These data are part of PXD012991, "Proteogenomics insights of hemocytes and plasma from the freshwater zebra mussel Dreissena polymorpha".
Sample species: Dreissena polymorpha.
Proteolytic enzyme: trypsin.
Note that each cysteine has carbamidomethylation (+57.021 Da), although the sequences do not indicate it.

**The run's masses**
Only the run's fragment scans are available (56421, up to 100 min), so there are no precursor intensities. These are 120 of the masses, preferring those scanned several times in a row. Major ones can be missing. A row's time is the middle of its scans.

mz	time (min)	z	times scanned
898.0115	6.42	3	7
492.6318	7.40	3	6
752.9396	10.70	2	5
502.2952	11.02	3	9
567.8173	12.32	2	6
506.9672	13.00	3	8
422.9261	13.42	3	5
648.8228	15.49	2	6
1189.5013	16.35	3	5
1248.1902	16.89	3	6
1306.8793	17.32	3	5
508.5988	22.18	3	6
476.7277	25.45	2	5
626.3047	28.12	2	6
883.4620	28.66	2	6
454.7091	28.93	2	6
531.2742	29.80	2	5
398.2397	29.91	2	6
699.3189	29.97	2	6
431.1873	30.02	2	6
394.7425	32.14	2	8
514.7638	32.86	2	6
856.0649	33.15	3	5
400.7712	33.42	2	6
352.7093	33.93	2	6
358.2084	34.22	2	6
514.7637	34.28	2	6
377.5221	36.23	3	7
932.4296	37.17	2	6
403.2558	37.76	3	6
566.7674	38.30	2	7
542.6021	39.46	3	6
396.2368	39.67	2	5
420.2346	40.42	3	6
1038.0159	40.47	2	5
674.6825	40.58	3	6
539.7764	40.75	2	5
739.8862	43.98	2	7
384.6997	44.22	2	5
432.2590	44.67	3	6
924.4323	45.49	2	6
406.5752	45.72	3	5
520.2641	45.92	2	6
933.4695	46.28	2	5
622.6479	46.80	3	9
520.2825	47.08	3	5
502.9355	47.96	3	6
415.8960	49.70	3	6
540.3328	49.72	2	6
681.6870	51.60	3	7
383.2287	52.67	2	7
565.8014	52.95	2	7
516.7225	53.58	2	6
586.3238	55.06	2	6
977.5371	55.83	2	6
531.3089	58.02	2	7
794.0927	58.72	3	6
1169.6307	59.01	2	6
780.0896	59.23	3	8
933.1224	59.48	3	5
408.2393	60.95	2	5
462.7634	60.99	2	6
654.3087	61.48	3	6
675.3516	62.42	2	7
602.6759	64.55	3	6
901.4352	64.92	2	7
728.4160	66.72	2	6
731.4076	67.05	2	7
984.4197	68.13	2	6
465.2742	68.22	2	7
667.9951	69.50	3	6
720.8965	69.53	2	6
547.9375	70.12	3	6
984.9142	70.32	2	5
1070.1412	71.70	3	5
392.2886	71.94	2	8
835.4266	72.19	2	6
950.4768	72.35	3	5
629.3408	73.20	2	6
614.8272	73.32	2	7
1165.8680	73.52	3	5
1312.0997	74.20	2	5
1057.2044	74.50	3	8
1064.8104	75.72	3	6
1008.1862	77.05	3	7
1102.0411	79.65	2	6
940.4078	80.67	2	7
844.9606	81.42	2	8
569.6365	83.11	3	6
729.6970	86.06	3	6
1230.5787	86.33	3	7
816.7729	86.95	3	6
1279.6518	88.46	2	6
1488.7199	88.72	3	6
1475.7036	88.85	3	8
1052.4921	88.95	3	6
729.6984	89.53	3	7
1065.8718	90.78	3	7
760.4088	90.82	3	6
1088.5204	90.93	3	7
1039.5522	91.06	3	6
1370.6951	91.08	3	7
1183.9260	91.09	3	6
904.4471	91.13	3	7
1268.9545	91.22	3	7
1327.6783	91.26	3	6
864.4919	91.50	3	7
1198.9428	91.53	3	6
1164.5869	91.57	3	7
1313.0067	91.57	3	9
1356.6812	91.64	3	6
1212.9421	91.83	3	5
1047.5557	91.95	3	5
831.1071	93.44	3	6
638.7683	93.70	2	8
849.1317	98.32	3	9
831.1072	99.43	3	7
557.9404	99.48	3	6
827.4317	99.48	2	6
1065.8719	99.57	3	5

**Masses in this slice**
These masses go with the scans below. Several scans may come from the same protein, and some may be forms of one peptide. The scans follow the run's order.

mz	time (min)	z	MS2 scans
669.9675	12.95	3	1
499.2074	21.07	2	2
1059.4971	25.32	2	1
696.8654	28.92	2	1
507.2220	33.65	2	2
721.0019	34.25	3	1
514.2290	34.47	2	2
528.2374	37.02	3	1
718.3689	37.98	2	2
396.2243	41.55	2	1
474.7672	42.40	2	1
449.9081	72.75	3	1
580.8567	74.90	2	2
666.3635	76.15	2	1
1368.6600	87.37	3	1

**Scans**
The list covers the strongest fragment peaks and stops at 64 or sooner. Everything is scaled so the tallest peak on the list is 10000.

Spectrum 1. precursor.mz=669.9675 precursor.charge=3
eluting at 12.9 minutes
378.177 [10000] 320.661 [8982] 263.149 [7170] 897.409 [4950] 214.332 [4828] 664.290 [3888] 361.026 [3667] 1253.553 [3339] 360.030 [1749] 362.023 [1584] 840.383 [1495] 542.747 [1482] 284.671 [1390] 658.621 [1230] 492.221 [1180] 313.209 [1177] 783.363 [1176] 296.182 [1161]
Peak assignments:
| m/z | ion |
|---|---|
| 783.363 | y7 |
| 840.383 | y8 +G |
| 897.409 | y9 +G |
| 1253.553 | y12 +NNQ |
| 313.209 | b2 +RR |
| 263.149 | b4^2+ +PD |
| 320.661 | b5^2+ +D |
| 378.177 | b6^2+ +D |
| 492.221 | b8^2+ +NN |
| 296.182 | b2-NH3 |
| 664.290 | precursor-NH3^3+ |
Candidate peptides:
* RRPDDDNNQGGGGHNWGR | 0.90
Protein: Derlin (DPMN_162633, A0A9D4ITS5)

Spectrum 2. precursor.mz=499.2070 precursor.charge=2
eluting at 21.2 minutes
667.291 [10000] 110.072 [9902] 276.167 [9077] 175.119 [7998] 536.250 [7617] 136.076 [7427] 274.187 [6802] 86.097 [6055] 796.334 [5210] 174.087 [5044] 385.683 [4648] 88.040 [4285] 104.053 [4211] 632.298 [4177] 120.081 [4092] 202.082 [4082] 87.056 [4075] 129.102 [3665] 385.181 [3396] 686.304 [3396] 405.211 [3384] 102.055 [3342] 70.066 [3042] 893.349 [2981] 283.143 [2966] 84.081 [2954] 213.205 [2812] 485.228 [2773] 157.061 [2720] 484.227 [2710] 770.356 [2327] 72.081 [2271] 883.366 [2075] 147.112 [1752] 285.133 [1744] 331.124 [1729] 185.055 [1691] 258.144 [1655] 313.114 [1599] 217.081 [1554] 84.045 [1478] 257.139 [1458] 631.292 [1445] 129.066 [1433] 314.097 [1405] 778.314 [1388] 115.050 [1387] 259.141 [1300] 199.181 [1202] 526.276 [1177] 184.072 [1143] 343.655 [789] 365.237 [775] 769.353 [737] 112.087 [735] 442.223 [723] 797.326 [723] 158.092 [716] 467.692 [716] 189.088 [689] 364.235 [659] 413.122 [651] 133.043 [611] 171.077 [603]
Peak assignments:
| m/z | ion |
|---|---|
| 175.119 | y1 +R |
| 276.167 | y2 +T |
| 405.211 | y3 +E |
| 536.250 | y4 +M |
| 667.291 | y5 +M |
| 796.334 | y6 +E |
| 883.366 | y7 +S |
| 202.082 | b2 +NS |
| 331.124 | b3 +E |
| 158.092 | y1-NH3 |
| 259.141 | y2-NH3 |
| 778.314 | y6-H2O |
| 184.072 | b2-H2O |
| 185.055 | b2-NH3 |
| 313.114 | b3-H2O |
| 314.097 | b3-NH3 |
| 87.056 | a1 |
| 174.087 | a2 |
| 84.045 | imm(E-H2O) |
| 102.055 | imm(E) |
| 104.053 | imm(M) |
| 112.087 | imm(R-NH3) |
Candidate peptides:
* NSEMMETR | 0.99
Protein: Uncharacterized protein (DPMN_012013, A0A9D4N1L6)

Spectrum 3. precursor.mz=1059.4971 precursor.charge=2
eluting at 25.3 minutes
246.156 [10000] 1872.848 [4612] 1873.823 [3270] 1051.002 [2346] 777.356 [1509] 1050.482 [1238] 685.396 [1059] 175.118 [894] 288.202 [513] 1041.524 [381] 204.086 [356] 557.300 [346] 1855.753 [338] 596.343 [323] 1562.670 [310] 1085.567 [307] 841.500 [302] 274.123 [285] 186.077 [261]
Peak assignments:
| m/z | ion |
|---|---|
| 175.118 | y1 +R |
| 246.156 | y2 +A |
| 557.300 | y5 +PVD |
| 685.396 | y6 +K |
| 841.500 | y7 +R |
| 1085.567 | y9 +ED |
| 274.123 | b2 +LC |
| 1872.848 | b17 |
| 1050.482 | precursor-H2O^2+ |
Candidate peptides:
* LCVGNTEGSDEDRKPVDAR | 0.90
Protein: 26S proteasome non-ATPase regulatory subunit 1/RPN2 N-terminal domain-containing protein (DPMN_138149, A0A9D4G390)

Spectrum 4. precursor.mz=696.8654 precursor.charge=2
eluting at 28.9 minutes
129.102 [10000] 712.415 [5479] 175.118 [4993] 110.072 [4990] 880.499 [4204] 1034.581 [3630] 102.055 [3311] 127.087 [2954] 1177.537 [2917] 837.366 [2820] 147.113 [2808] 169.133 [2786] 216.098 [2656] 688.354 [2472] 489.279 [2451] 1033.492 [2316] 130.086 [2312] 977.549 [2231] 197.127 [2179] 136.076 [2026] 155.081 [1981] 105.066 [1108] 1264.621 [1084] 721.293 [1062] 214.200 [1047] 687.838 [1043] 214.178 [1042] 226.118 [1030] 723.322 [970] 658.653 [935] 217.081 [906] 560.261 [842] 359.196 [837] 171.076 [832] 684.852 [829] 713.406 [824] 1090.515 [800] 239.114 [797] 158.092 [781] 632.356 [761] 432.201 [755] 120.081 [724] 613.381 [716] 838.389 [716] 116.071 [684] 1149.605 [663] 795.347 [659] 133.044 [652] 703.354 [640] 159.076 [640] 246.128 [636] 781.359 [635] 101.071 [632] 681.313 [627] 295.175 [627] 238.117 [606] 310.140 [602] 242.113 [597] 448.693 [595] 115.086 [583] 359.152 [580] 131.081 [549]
Peak assignments:
| m/z | ion |
|---|---|
| 175.118 | y1 +R |
| 712.415 | y8 |
| 880.499 | y10 +PA |
| 977.549 | y11 +P |
| 489.279 | y11^2+ |
| 1034.581 | y12 +G |
| 1149.605 | y13 +D |
| 1264.621 | y14 +D |
| 359.152 | b3 +KDD |
| 681.313 | b7 |
| 158.092 | y1-NH3 |
| 226.118 | b2-H2O |
| 688.354 | precursor-NH3^2+ |
Candidate peptides:
* KDDGPPAPGVVGAGR | 0.99
Protein: Sphingomyelin phosphodiesterase (DPMN_009325, A0A9D4RXY7)

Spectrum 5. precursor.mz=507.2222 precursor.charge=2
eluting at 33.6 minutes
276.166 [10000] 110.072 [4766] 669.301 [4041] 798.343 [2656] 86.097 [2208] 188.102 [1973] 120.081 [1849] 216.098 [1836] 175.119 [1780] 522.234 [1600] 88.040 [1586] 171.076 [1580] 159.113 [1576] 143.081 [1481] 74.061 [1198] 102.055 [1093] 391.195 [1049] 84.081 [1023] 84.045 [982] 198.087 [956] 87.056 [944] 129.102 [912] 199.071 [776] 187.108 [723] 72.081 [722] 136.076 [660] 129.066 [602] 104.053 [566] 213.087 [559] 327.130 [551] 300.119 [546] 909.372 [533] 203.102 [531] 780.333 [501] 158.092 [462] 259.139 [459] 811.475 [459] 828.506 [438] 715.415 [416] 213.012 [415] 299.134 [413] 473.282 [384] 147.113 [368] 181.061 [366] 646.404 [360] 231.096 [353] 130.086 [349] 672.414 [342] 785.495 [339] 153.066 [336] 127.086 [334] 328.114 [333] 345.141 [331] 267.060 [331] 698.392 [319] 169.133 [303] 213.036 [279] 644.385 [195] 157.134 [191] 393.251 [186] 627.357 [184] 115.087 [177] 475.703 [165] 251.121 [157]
Peak assignments:
| m/z | ion |
|---|---|
| 175.119 | y1 +R |
| 276.166 | y2 +T |
| 391.195 | y3 +D |
| 522.234 | y4 +M |
| 669.301 | y5 +F |
| 798.343 | y6 +E |
| 216.098 | b2 +NT |
| 345.141 | b3 +E |
| 158.092 | y1-NH3 |
| 259.139 | y2-NH3 |
| 780.333 | y6-H2O |
| 198.087 | b2-H2O |
| 199.071 | b2-NH3 |
| 327.130 | b3-H2O |
| 328.114 | b3-NH3 |
| 87.056 | a1 |
| 188.102 | a2 |
| 203.102 | int(TE-CO) |
| 213.087 | int(TE-H2O) |
| 231.096 | int(TE) |
| 74.061 | imm(T) |
| 84.045 | imm(E-H2O) |
| 88.040 | imm(D) |
| 102.055 | imm(E) |
| 104.053 | imm(M) |
| 120.081 | imm(F) |
Candidate peptides:
* NTEFMDTR | 0.99
Protein: Uncharacterized protein (DPMN_012013, A0A9D4N1L6)

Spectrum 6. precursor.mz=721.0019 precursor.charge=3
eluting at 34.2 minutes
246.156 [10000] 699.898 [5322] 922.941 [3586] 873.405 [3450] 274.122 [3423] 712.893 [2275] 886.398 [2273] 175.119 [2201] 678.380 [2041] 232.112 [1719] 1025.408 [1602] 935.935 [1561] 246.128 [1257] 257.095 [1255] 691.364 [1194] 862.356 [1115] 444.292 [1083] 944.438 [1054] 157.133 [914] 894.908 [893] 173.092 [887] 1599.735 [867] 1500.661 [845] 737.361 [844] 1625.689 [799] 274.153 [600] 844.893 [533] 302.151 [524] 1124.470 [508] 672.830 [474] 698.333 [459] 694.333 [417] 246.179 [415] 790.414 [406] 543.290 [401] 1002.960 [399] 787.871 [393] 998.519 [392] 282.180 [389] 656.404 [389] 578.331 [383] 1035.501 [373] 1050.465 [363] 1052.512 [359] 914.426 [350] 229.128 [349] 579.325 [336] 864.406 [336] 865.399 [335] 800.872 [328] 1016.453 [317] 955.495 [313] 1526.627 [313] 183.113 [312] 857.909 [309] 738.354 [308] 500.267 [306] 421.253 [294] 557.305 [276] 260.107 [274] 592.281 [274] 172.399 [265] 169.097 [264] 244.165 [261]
Peak assignments: none made
Candidate peptides: not identified

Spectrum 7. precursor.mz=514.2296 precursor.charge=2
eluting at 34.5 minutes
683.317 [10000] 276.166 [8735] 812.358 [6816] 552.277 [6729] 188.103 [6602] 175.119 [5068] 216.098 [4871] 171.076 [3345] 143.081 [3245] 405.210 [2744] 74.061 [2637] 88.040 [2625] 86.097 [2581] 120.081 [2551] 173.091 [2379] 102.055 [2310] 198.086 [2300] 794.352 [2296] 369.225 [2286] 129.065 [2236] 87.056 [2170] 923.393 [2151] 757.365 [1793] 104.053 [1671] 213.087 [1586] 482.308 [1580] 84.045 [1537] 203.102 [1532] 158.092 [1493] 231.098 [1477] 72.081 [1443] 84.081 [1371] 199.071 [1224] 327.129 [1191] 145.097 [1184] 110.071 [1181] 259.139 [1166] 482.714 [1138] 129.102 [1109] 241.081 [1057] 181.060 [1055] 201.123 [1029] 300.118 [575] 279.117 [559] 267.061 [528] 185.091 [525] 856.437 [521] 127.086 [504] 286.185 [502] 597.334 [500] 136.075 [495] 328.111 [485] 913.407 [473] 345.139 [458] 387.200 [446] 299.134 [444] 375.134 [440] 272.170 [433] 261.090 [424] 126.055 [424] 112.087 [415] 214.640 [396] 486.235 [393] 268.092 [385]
Peak assignments:
| m/z | ion |
|---|---|
| 175.119 | y1 +R |
| 276.166 | y2 +T |
| 405.210 | y3 +E |
| 552.277 | y4 +F |
| 683.317 | y5 +M |
| 812.358 | y6 +E |
| 913.407 | y7 +T |
| 216.098 | b2 +NT |
| 345.139 | b3 +E |
| 158.092 | y1-NH3 |
| 259.139 | y2-NH3 |
| 387.200 | y3-H2O |
| 794.352 | y6-H2O |
| 198.086 | b2-H2O |
| 199.071 | b2-NH3 |
| 327.129 | b3-H2O |
| 328.111 | b3-NH3 |
| 87.056 | a1 |
| 188.103 | a2 |
| 203.102 | int(TE-CO) |
| 213.087 | int(TE-H2O) |
| 231.098 | int(TE) |
| 261.090 | int(EM) |
| 279.117 | int(MF) |
| 74.061 | imm(T) |
| 84.045 | imm(E-H2O) |
| 102.055 | imm(E) |
| 104.053 | imm(M) |
| 112.087 | imm(R-NH3) |
| 120.081 | imm(F) |
Candidate peptides:
* NTEMFETR | 0.99
Protein: Uncharacterized protein (DPMN_012013, A0A9D4N1L6)
Probable second peptide in the scan: TAVCDIPPR, charge 2, m/z 514.76; its peaks: b2 173.091, y2 272.170, y3 369.225, y4 482.308, y5 597.334, y6 757.365, y7 856.437

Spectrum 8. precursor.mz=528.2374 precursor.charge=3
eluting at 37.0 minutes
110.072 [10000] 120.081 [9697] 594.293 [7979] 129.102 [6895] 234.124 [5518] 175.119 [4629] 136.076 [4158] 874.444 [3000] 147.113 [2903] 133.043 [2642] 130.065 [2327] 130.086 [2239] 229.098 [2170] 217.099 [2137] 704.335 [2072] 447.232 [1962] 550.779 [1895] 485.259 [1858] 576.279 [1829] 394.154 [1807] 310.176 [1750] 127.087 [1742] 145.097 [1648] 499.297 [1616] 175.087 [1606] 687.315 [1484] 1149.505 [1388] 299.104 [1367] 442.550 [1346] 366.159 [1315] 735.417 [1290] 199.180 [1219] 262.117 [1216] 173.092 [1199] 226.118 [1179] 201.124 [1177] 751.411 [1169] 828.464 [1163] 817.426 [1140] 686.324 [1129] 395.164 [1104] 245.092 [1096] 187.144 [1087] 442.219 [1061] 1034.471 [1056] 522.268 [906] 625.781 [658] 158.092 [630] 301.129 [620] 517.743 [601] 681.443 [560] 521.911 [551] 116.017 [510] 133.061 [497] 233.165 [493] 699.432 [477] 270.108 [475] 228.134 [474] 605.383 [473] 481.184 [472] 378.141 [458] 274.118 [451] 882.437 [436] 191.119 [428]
Peak assignments:
| m/z | ion |
|---|---|
| 147.113 | y1 +K |
| 310.176 | y2 +Y |
| 447.232 | y3 +H |
| 576.279 | y4 +E |
| 704.335 | y5 +Q |
| 817.426 | y6 +L |
| 874.444 | y7 +G |
| 1034.471 | y8 +C |
| 517.743 | y8^2+ |
| 1149.505 | y9 +D |
| 625.781 | y10^2+ +T |
| 262.117 | b2 +NF |
| 129.102 | y1-H2O |
| 130.086 | y1-NH3 |
| 686.324 | y5-H2O |
| 687.315 | y5-NH3 |
| 245.092 | b2-NH3 |
| 234.124 | a2 |
| 145.097 | int(AT-CO) |
| 173.092 | int(AT) |
| 301.129 | int(HY) |
| 110.072 | imm(H) |
| 120.081 | imm(F) |
| 133.043 | imm(C(cam)) |
| 136.076 | imm(Y) |
Candidate peptides:
* NFATDCGLQEHYK | 0.99
Protein: Uncharacterized protein (DPMN_129293, A0A9D4JY50)

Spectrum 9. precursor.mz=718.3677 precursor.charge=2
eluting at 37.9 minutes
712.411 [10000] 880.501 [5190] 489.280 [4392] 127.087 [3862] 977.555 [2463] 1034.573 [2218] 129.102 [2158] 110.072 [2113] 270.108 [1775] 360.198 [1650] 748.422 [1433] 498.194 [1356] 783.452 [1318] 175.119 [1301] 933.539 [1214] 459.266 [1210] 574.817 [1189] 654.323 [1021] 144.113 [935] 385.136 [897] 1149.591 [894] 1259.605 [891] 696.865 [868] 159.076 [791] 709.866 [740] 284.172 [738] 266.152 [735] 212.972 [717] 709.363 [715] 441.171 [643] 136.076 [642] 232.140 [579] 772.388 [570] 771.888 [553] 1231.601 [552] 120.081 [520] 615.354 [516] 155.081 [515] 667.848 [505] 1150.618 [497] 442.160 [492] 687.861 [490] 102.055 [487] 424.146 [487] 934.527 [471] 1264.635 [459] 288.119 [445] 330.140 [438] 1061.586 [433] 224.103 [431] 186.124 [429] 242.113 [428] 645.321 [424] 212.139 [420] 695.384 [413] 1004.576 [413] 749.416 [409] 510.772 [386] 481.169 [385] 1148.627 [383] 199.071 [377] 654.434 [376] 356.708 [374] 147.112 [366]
Against scan 4, the neutral mass is about 43.00 Da heavier. Recurring here: that scan's y1, y8, y10, y11, y11^2+, y12, y13 and y14.
Peak assignments:
| m/z | ion |
|---|---|
| 175.119 | y1 +R |
| 232.140 | y2 +G |
| 360.198 | y4 +GA |
| 459.266 | y5 +V |
| 615.354 | y7 +GV |
| 712.411 | y8 +P |
| 356.708 | y8^2+ |
| 783.452 | y9 +A |
| 880.501 | y10 +P |
| 977.555 | y11 +P |
| 489.280 | y11^2+ |
| 1034.573 | y12 +G |
| 1149.591 | y13 +D |
| 1264.635 | y14 +D |
| 695.384 | y8-NH3 |
| 270.108 | b2-NH3 |
| 385.136 | b3-NH3 |
| 441.171 | b4-H2O |
| 442.160 | b4-NH3 |
| 144.113 | a1 |
| 709.363 | precursor-H2O^2+ |
| 127.087 | int(GP-CO) |
| 155.081 | int(GP) |
| 266.152 | int(PPA) |
| 709.866 | precursor-H2O^2+ M+1 |
Candidate peptides:
* (carb)-KDDGPPAPGVVGAGR | 0.65
* K(carb)DDGPPAPGVVGAGR | 0.25
Protein: Sphingomyelin phosphodiesterase (DPMN_009325, A0A9D4RXY7)

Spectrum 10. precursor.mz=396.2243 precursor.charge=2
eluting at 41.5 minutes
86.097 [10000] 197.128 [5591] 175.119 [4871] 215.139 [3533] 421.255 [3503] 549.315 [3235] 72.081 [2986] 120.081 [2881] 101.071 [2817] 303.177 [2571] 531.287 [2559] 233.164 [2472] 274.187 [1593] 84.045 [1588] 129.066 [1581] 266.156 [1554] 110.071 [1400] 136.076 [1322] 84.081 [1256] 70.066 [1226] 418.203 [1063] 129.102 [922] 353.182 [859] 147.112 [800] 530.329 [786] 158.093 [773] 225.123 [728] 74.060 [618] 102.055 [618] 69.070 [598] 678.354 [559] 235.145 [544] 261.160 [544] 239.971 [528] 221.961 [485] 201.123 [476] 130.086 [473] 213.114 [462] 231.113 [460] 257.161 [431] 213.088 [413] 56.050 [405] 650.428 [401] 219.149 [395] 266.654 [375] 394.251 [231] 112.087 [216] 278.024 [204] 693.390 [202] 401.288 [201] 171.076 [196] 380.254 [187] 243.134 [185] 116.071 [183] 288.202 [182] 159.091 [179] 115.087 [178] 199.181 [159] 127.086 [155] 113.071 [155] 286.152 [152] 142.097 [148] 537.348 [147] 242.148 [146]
Peak assignments:
| m/z | ion |
|---|---|
| 147.112 | y1 +K |
| 678.354 | y6 |
| 261.160 | b2 +LF |
| 531.287 | b5 +GNV |
| 129.102 | y1-H2O |
| 130.086 | y1-NH3 |
| 233.164 | a2 |
| 72.081 | imm(V) |
| 84.081 | imm(K-NH3) |
| 86.097 | imm(L/I) |
| 120.081 | imm(F) |
Candidate peptides:
* LFGNVNK | 0.25
Protein: Uncharacterized protein (DPMN_037904, A0A9D4MDD8), if the peptide is right

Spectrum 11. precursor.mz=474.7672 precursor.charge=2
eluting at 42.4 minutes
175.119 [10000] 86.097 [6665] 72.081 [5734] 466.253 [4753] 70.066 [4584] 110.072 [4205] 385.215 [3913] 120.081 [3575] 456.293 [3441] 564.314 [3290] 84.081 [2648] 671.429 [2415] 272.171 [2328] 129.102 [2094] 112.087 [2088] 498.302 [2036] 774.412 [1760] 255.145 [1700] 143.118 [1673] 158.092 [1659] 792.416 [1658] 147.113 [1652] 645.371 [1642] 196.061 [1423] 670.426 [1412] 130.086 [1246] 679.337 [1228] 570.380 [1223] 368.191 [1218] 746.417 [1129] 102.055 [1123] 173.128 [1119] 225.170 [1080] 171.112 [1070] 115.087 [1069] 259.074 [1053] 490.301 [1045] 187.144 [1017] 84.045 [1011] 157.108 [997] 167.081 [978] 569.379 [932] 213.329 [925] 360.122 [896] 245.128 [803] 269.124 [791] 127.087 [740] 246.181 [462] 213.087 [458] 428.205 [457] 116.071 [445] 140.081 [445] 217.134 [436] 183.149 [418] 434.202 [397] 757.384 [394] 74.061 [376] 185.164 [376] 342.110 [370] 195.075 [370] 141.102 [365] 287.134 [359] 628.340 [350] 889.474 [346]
Peak assignments:
| m/z | ion |
|---|---|
| 175.119 | y1 +R |
| 564.314 | y4 +IFE |
| 679.337 | y5 +D |
| 792.416 | y6 +I |
| 385.215 | b3 +RID |
| 498.302 | b4 +I |
| 645.371 | b5 +F |
| 774.412 | b6 +E |
| 157.108 | y1-H2O |
| 158.092 | y1-NH3 |
| 287.134 | y2-NH3 |
| 434.202 | y3-NH3 |
| 368.191 | b3-NH3 |
| 628.340 | b5-NH3 |
| 757.384 | b6-NH3 |
| 746.417 | a6 |
| 466.253 | precursor-NH3^2+ |
| 84.045 | imm(E-H2O) |
| 86.097 | imm(L/I) |
| 102.055 | imm(E) |
| 112.087 | imm(R-NH3) |
| 120.081 | imm(F) |
Candidate peptides:
* RIDIFER | 0.99
Protein: 26S proteasome non-ATPase regulatory subunit 1/RPN2 N-terminal domain-containing protein (DPMN_138149, A0A9D4G390)

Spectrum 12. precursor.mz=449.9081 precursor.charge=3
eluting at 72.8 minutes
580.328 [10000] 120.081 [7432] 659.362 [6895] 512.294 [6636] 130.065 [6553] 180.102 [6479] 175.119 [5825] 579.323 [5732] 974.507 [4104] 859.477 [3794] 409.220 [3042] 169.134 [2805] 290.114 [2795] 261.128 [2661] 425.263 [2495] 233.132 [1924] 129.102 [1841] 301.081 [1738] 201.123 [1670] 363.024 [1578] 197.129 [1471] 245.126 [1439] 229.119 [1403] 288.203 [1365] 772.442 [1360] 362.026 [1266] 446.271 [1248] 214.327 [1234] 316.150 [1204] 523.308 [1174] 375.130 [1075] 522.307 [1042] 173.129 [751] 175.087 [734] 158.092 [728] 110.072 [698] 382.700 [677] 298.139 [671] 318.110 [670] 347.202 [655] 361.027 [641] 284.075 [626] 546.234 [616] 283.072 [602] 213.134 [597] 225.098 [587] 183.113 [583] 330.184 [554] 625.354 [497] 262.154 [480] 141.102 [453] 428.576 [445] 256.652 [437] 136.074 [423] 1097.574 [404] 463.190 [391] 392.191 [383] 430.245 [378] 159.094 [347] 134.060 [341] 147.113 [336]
Peak assignments:
| m/z | ion |
|---|---|
| 175.119 | y1 +R |
| 288.203 | y2 +L |
| 425.263 | y3 +H |
| 213.134 | y3^2+ |
| 512.294 | y4 +S |
| 256.652 | y4^2+ |
| 659.362 | y5 +F |
| 330.184 | y5^2+ |
| 772.442 | y6 +L |
| 859.477 | y7 +S |
| 430.245 | y7^2+ |
| 974.507 | y8 +D |
| 261.128 | b2 +IM(ox) |
| 158.092 | y1-NH3 |
| 197.129 | b2-CH4SO |
| 625.354 | b6-CH4SO |
| 233.132 | a2 |
| 428.576 | precursor-CH4SO^3+ |
| 173.129 | int(SL-CO) |
| 183.113 | int(SL-H2O) |
| 201.123 | int(SL) |
| 225.098 | int(SH) |
| 229.119 | int(LD) |
| 298.139 | int(LDS-H2O) |
| 316.150 | int(LDS) |
| 463.190 | int(M(ox)LDS) |
| 110.072 | imm(H) |
| 120.081 | imm(F) |
Candidate peptides:
* IM(ox)LDSLFSHLR | 0.99
Protein: Sphingomyelin phosphodiesterase (DPMN_009325, A0A9D4RXY7)

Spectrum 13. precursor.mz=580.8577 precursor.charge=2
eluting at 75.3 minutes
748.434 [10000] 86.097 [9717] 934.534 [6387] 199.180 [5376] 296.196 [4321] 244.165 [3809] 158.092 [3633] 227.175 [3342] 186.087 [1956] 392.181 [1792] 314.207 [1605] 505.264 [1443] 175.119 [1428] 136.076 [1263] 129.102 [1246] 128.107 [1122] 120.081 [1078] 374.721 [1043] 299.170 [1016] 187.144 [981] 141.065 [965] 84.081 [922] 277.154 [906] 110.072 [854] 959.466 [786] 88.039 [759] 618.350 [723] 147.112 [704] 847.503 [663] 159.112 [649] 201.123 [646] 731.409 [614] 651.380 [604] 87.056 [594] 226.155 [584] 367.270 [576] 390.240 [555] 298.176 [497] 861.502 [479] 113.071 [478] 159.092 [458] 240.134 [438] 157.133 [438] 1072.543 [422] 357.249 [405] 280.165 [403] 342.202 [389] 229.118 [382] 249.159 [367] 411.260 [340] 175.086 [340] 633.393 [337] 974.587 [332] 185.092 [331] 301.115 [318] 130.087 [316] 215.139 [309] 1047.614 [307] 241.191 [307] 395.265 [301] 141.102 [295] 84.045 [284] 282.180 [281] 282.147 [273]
Peak assignments:
| m/z | ion |
|---|---|
| 175.119 | y1 +R |
| 651.380 | y5 |
| 748.434 | y6 +P |
| 374.721 | y6^2+ |
| 847.503 | y7 +V |
| 934.534 | y8 +S |
| 1047.614 | y9 +L |
| 227.175 | b2 +LL |
| 314.207 | b3 +S |
| 158.092 | y1-NH3 |
| 731.409 | y6-NH3 |
| 296.196 | b3-H2O |
| 395.265 | b4-H2O |
| 199.180 | a2 |
| 185.092 | int(PS) |
| 201.123 | int(LS) |
| 249.159 | int(LY-CO) |
| 277.154 | int(LY) |
| 280.165 | int(PSI-H2O) |
| 298.176 | int(PSI) |
| 390.240 | int(ILY) |
| 411.260 | int(PSIL) |
| 86.097 | imm(L/I) |
| 136.076 | imm(Y) |
Candidate peptides:
* LLSVPSILYR | 0.99
Protein: Derlin (DPMN_162633, A0A9D4ITS5)

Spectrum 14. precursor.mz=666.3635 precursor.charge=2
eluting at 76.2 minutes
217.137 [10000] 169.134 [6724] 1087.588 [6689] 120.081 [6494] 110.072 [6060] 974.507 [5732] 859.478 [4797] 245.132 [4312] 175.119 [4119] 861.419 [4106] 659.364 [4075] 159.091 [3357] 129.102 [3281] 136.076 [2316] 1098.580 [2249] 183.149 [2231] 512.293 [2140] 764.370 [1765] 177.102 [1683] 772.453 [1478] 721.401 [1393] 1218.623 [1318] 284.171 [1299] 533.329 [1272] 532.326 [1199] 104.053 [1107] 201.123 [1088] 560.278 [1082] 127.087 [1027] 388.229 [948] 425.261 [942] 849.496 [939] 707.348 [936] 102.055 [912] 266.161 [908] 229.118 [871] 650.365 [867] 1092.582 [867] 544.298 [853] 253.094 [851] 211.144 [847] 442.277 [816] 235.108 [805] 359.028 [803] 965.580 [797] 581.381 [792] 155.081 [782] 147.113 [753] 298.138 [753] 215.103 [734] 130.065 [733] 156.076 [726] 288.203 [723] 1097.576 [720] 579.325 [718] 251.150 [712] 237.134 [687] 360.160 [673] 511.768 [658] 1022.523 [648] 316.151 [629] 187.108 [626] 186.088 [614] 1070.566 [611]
Compared with scan 12, this peptide measures about 15.99 Da lighter. The peaks in common include that scan's y1, y2, y3, y4, y5, y6, y7 and y8. Shifted by that mass: that scan's b2 to 245.132.
Peak assignments:
| m/z | ion |
|---|---|
| 175.119 | y1 +R |
| 288.203 | y2 +L |
| 425.261 | y3 +H |
| 512.293 | y4 +S |
| 659.364 | y5 +F |
| 772.453 | y6 +L |
| 859.478 | y7 +S |
| 974.507 | y8 +D |
| 1087.588 | y9 +L |
| 544.298 | y9^2+ |
| 1218.623 | y10 +M |
| 245.132 | b2 +IM |
| 560.278 | b5 +LDS |
| 1070.566 | y9-NH3 |
| 217.137 | a2 |
| 201.123 | int(SL) |
| 229.118 | int(LD) |
| 235.108 | int(FS) |
| 251.150 | int(HL) |
| 298.138 | int(LDS-H2O) |
| 316.151 | int(LDS) |
| 360.160 | int(MLD) |
| 104.053 | imm(M) |
| 110.072 | imm(H) |
| 120.081 | imm(F) |
Candidate peptides:
* IMLDSLFSHLR | 0.99
Protein: Sphingomyelin phosphodiesterase (DPMN_009325, A0A9D4RXY7)
Probable second peptide in the scan: VDEEGQFM(ox)WPGFGDNVR, charge 3, m/z 666.96; its peaks: b2 215.103, y3 388.229, y6 707.348, y7 764.370, y8 861.419

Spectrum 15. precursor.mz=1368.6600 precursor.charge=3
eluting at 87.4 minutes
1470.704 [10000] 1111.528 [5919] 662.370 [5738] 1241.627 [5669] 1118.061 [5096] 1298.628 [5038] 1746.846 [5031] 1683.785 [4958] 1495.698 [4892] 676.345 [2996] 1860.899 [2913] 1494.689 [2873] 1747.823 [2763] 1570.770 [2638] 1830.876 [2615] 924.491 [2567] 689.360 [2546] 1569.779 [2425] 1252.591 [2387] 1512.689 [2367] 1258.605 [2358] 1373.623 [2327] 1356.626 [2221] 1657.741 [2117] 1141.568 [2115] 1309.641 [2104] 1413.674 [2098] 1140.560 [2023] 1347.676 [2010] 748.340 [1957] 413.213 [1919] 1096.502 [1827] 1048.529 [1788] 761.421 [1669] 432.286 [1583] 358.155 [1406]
Peak assignments:
| m/z | ion |
|---|---|
| 432.286 | y4 |
| 662.370 | y6 +ET |
| 924.491 | y8 +YV |
| 1140.560 | y10 +SE |
| 1241.627 | y11 +T |
| 1356.626 | y12 +D |
| 1470.704 | y13 +N |
| 1569.779 | y14 +V |
| 1683.785 | y15 +N |
| 1830.876 | y16 +F |
| 676.345 | b5 |
| 1096.502 | b9 |
| 1512.689 | b13 |
| 1494.689 | b13-H2O |
| 1657.741 | b14-H2O |
| 1258.605 | b23-NH3^2+ |
| 1141.568 | y10 M+1 |
| 1495.698 | b13-H2O M+1 |
| 1570.770 | y14 M+1 |
Candidate peptides:
* VYYHLGSFEDSLTYALGAGNLFNVNDTSEYVETTIAK picked at isotope +2 | 0.80
* VYYHLGSFEDSLTYALGAGN(deam)LFNVNDTSEYVETTIAK picked at isotope +1 | 0.05
Protein: 26S proteasome non-ATPase regulatory subunit 1/RPN2 N-terminal domain-containing protein (DPMN_138149, A0A9D4G390)

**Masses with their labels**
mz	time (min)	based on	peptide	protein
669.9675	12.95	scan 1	RRPDDDNNQGGGGHNWGR	Derlin (A0A9D4ITS5)
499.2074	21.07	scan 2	NSEMMETR	Uncharacterized protein (A0A9D4N1L6)
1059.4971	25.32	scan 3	LCVGNTEGSDEDRKPVDAR	26S proteasome non-ATPase regulatory subunit 1/RPN2 N-terminal domain-containing protein (A0A9D4G390)
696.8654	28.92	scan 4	KDDGPPAPGVVGAGR	Sphingomyelin phosphodiesterase (A0A9D4RXY7)
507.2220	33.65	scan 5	NTEFMDTR	Uncharacterized protein (A0A9D4N1L6)
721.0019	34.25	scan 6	unlabelled	-
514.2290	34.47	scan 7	NTEMFETR	Uncharacterized protein (A0A9D4N1L6)
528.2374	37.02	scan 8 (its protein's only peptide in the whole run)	NFATDCGLQEHYK	Uncharacterized protein (A0A9D4JY50) (rests on one peptide)
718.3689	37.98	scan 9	(carb)-KDDGPPAPGVVGAGR (site uncertain)	Sphingomyelin phosphodiesterase (A0A9D4RXY7)
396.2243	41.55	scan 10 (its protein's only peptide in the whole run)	LFGNVNK (only a guess)	Uncharacterized protein (A0A9D4MDD8), if the peptide is right (rests on one peptide)
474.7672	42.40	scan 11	RIDIFER	26S proteasome non-ATPase regulatory subunit 1/RPN2 N-terminal domain-containing protein (A0A9D4G390)
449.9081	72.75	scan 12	IM(ox)LDSLFSHLR	Sphingomyelin phosphodiesterase (A0A9D4RXY7)
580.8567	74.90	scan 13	LLSVPSILYR	Derlin (A0A9D4ITS5)
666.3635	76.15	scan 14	IMLDSLFSHLR	Sphingomyelin phosphodiesterase (A0A9D4RXY7)
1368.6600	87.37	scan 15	VYYHLGSFEDSLTYALGAGNLFNVNDTSEYVETTIAK picked at isotope +2 (uncertain)	26S proteasome non-ATPase regulatory subunit 1/RPN2 N-terminal domain-containing protein (A0A9D4G390)

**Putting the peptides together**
- Scans 1 and 13: 2 peptides of Derlin (DPMN_162633, A0A9D4ITS5). These scans cover residues 196-205 and 225-242 of its 250 residues.
- Scans 2, 5 and 7: 3 peptides of Uncharacterized protein (DPMN_012013, A0A9D4N1L6). These scans cover residues 152-175 of its 496 residues.
- Scans 3, 11 and 15: 3 peptides of 26S proteasome non-ATPase regulatory subunit 1/RPN2 N-terminal domain-containing protein (DPMN_138149, A0A9D4G390). These scans cover residues 68-104, 112-130 and 160-166 of its 622 residues.
- Scans 4, 9, 12 and 14: 2 peptides of Sphingomyelin phosphodiesterase (DPMN_009325, A0A9D4RXY7). These scans cover residues 242-256 and 268-278 of its 621 residues.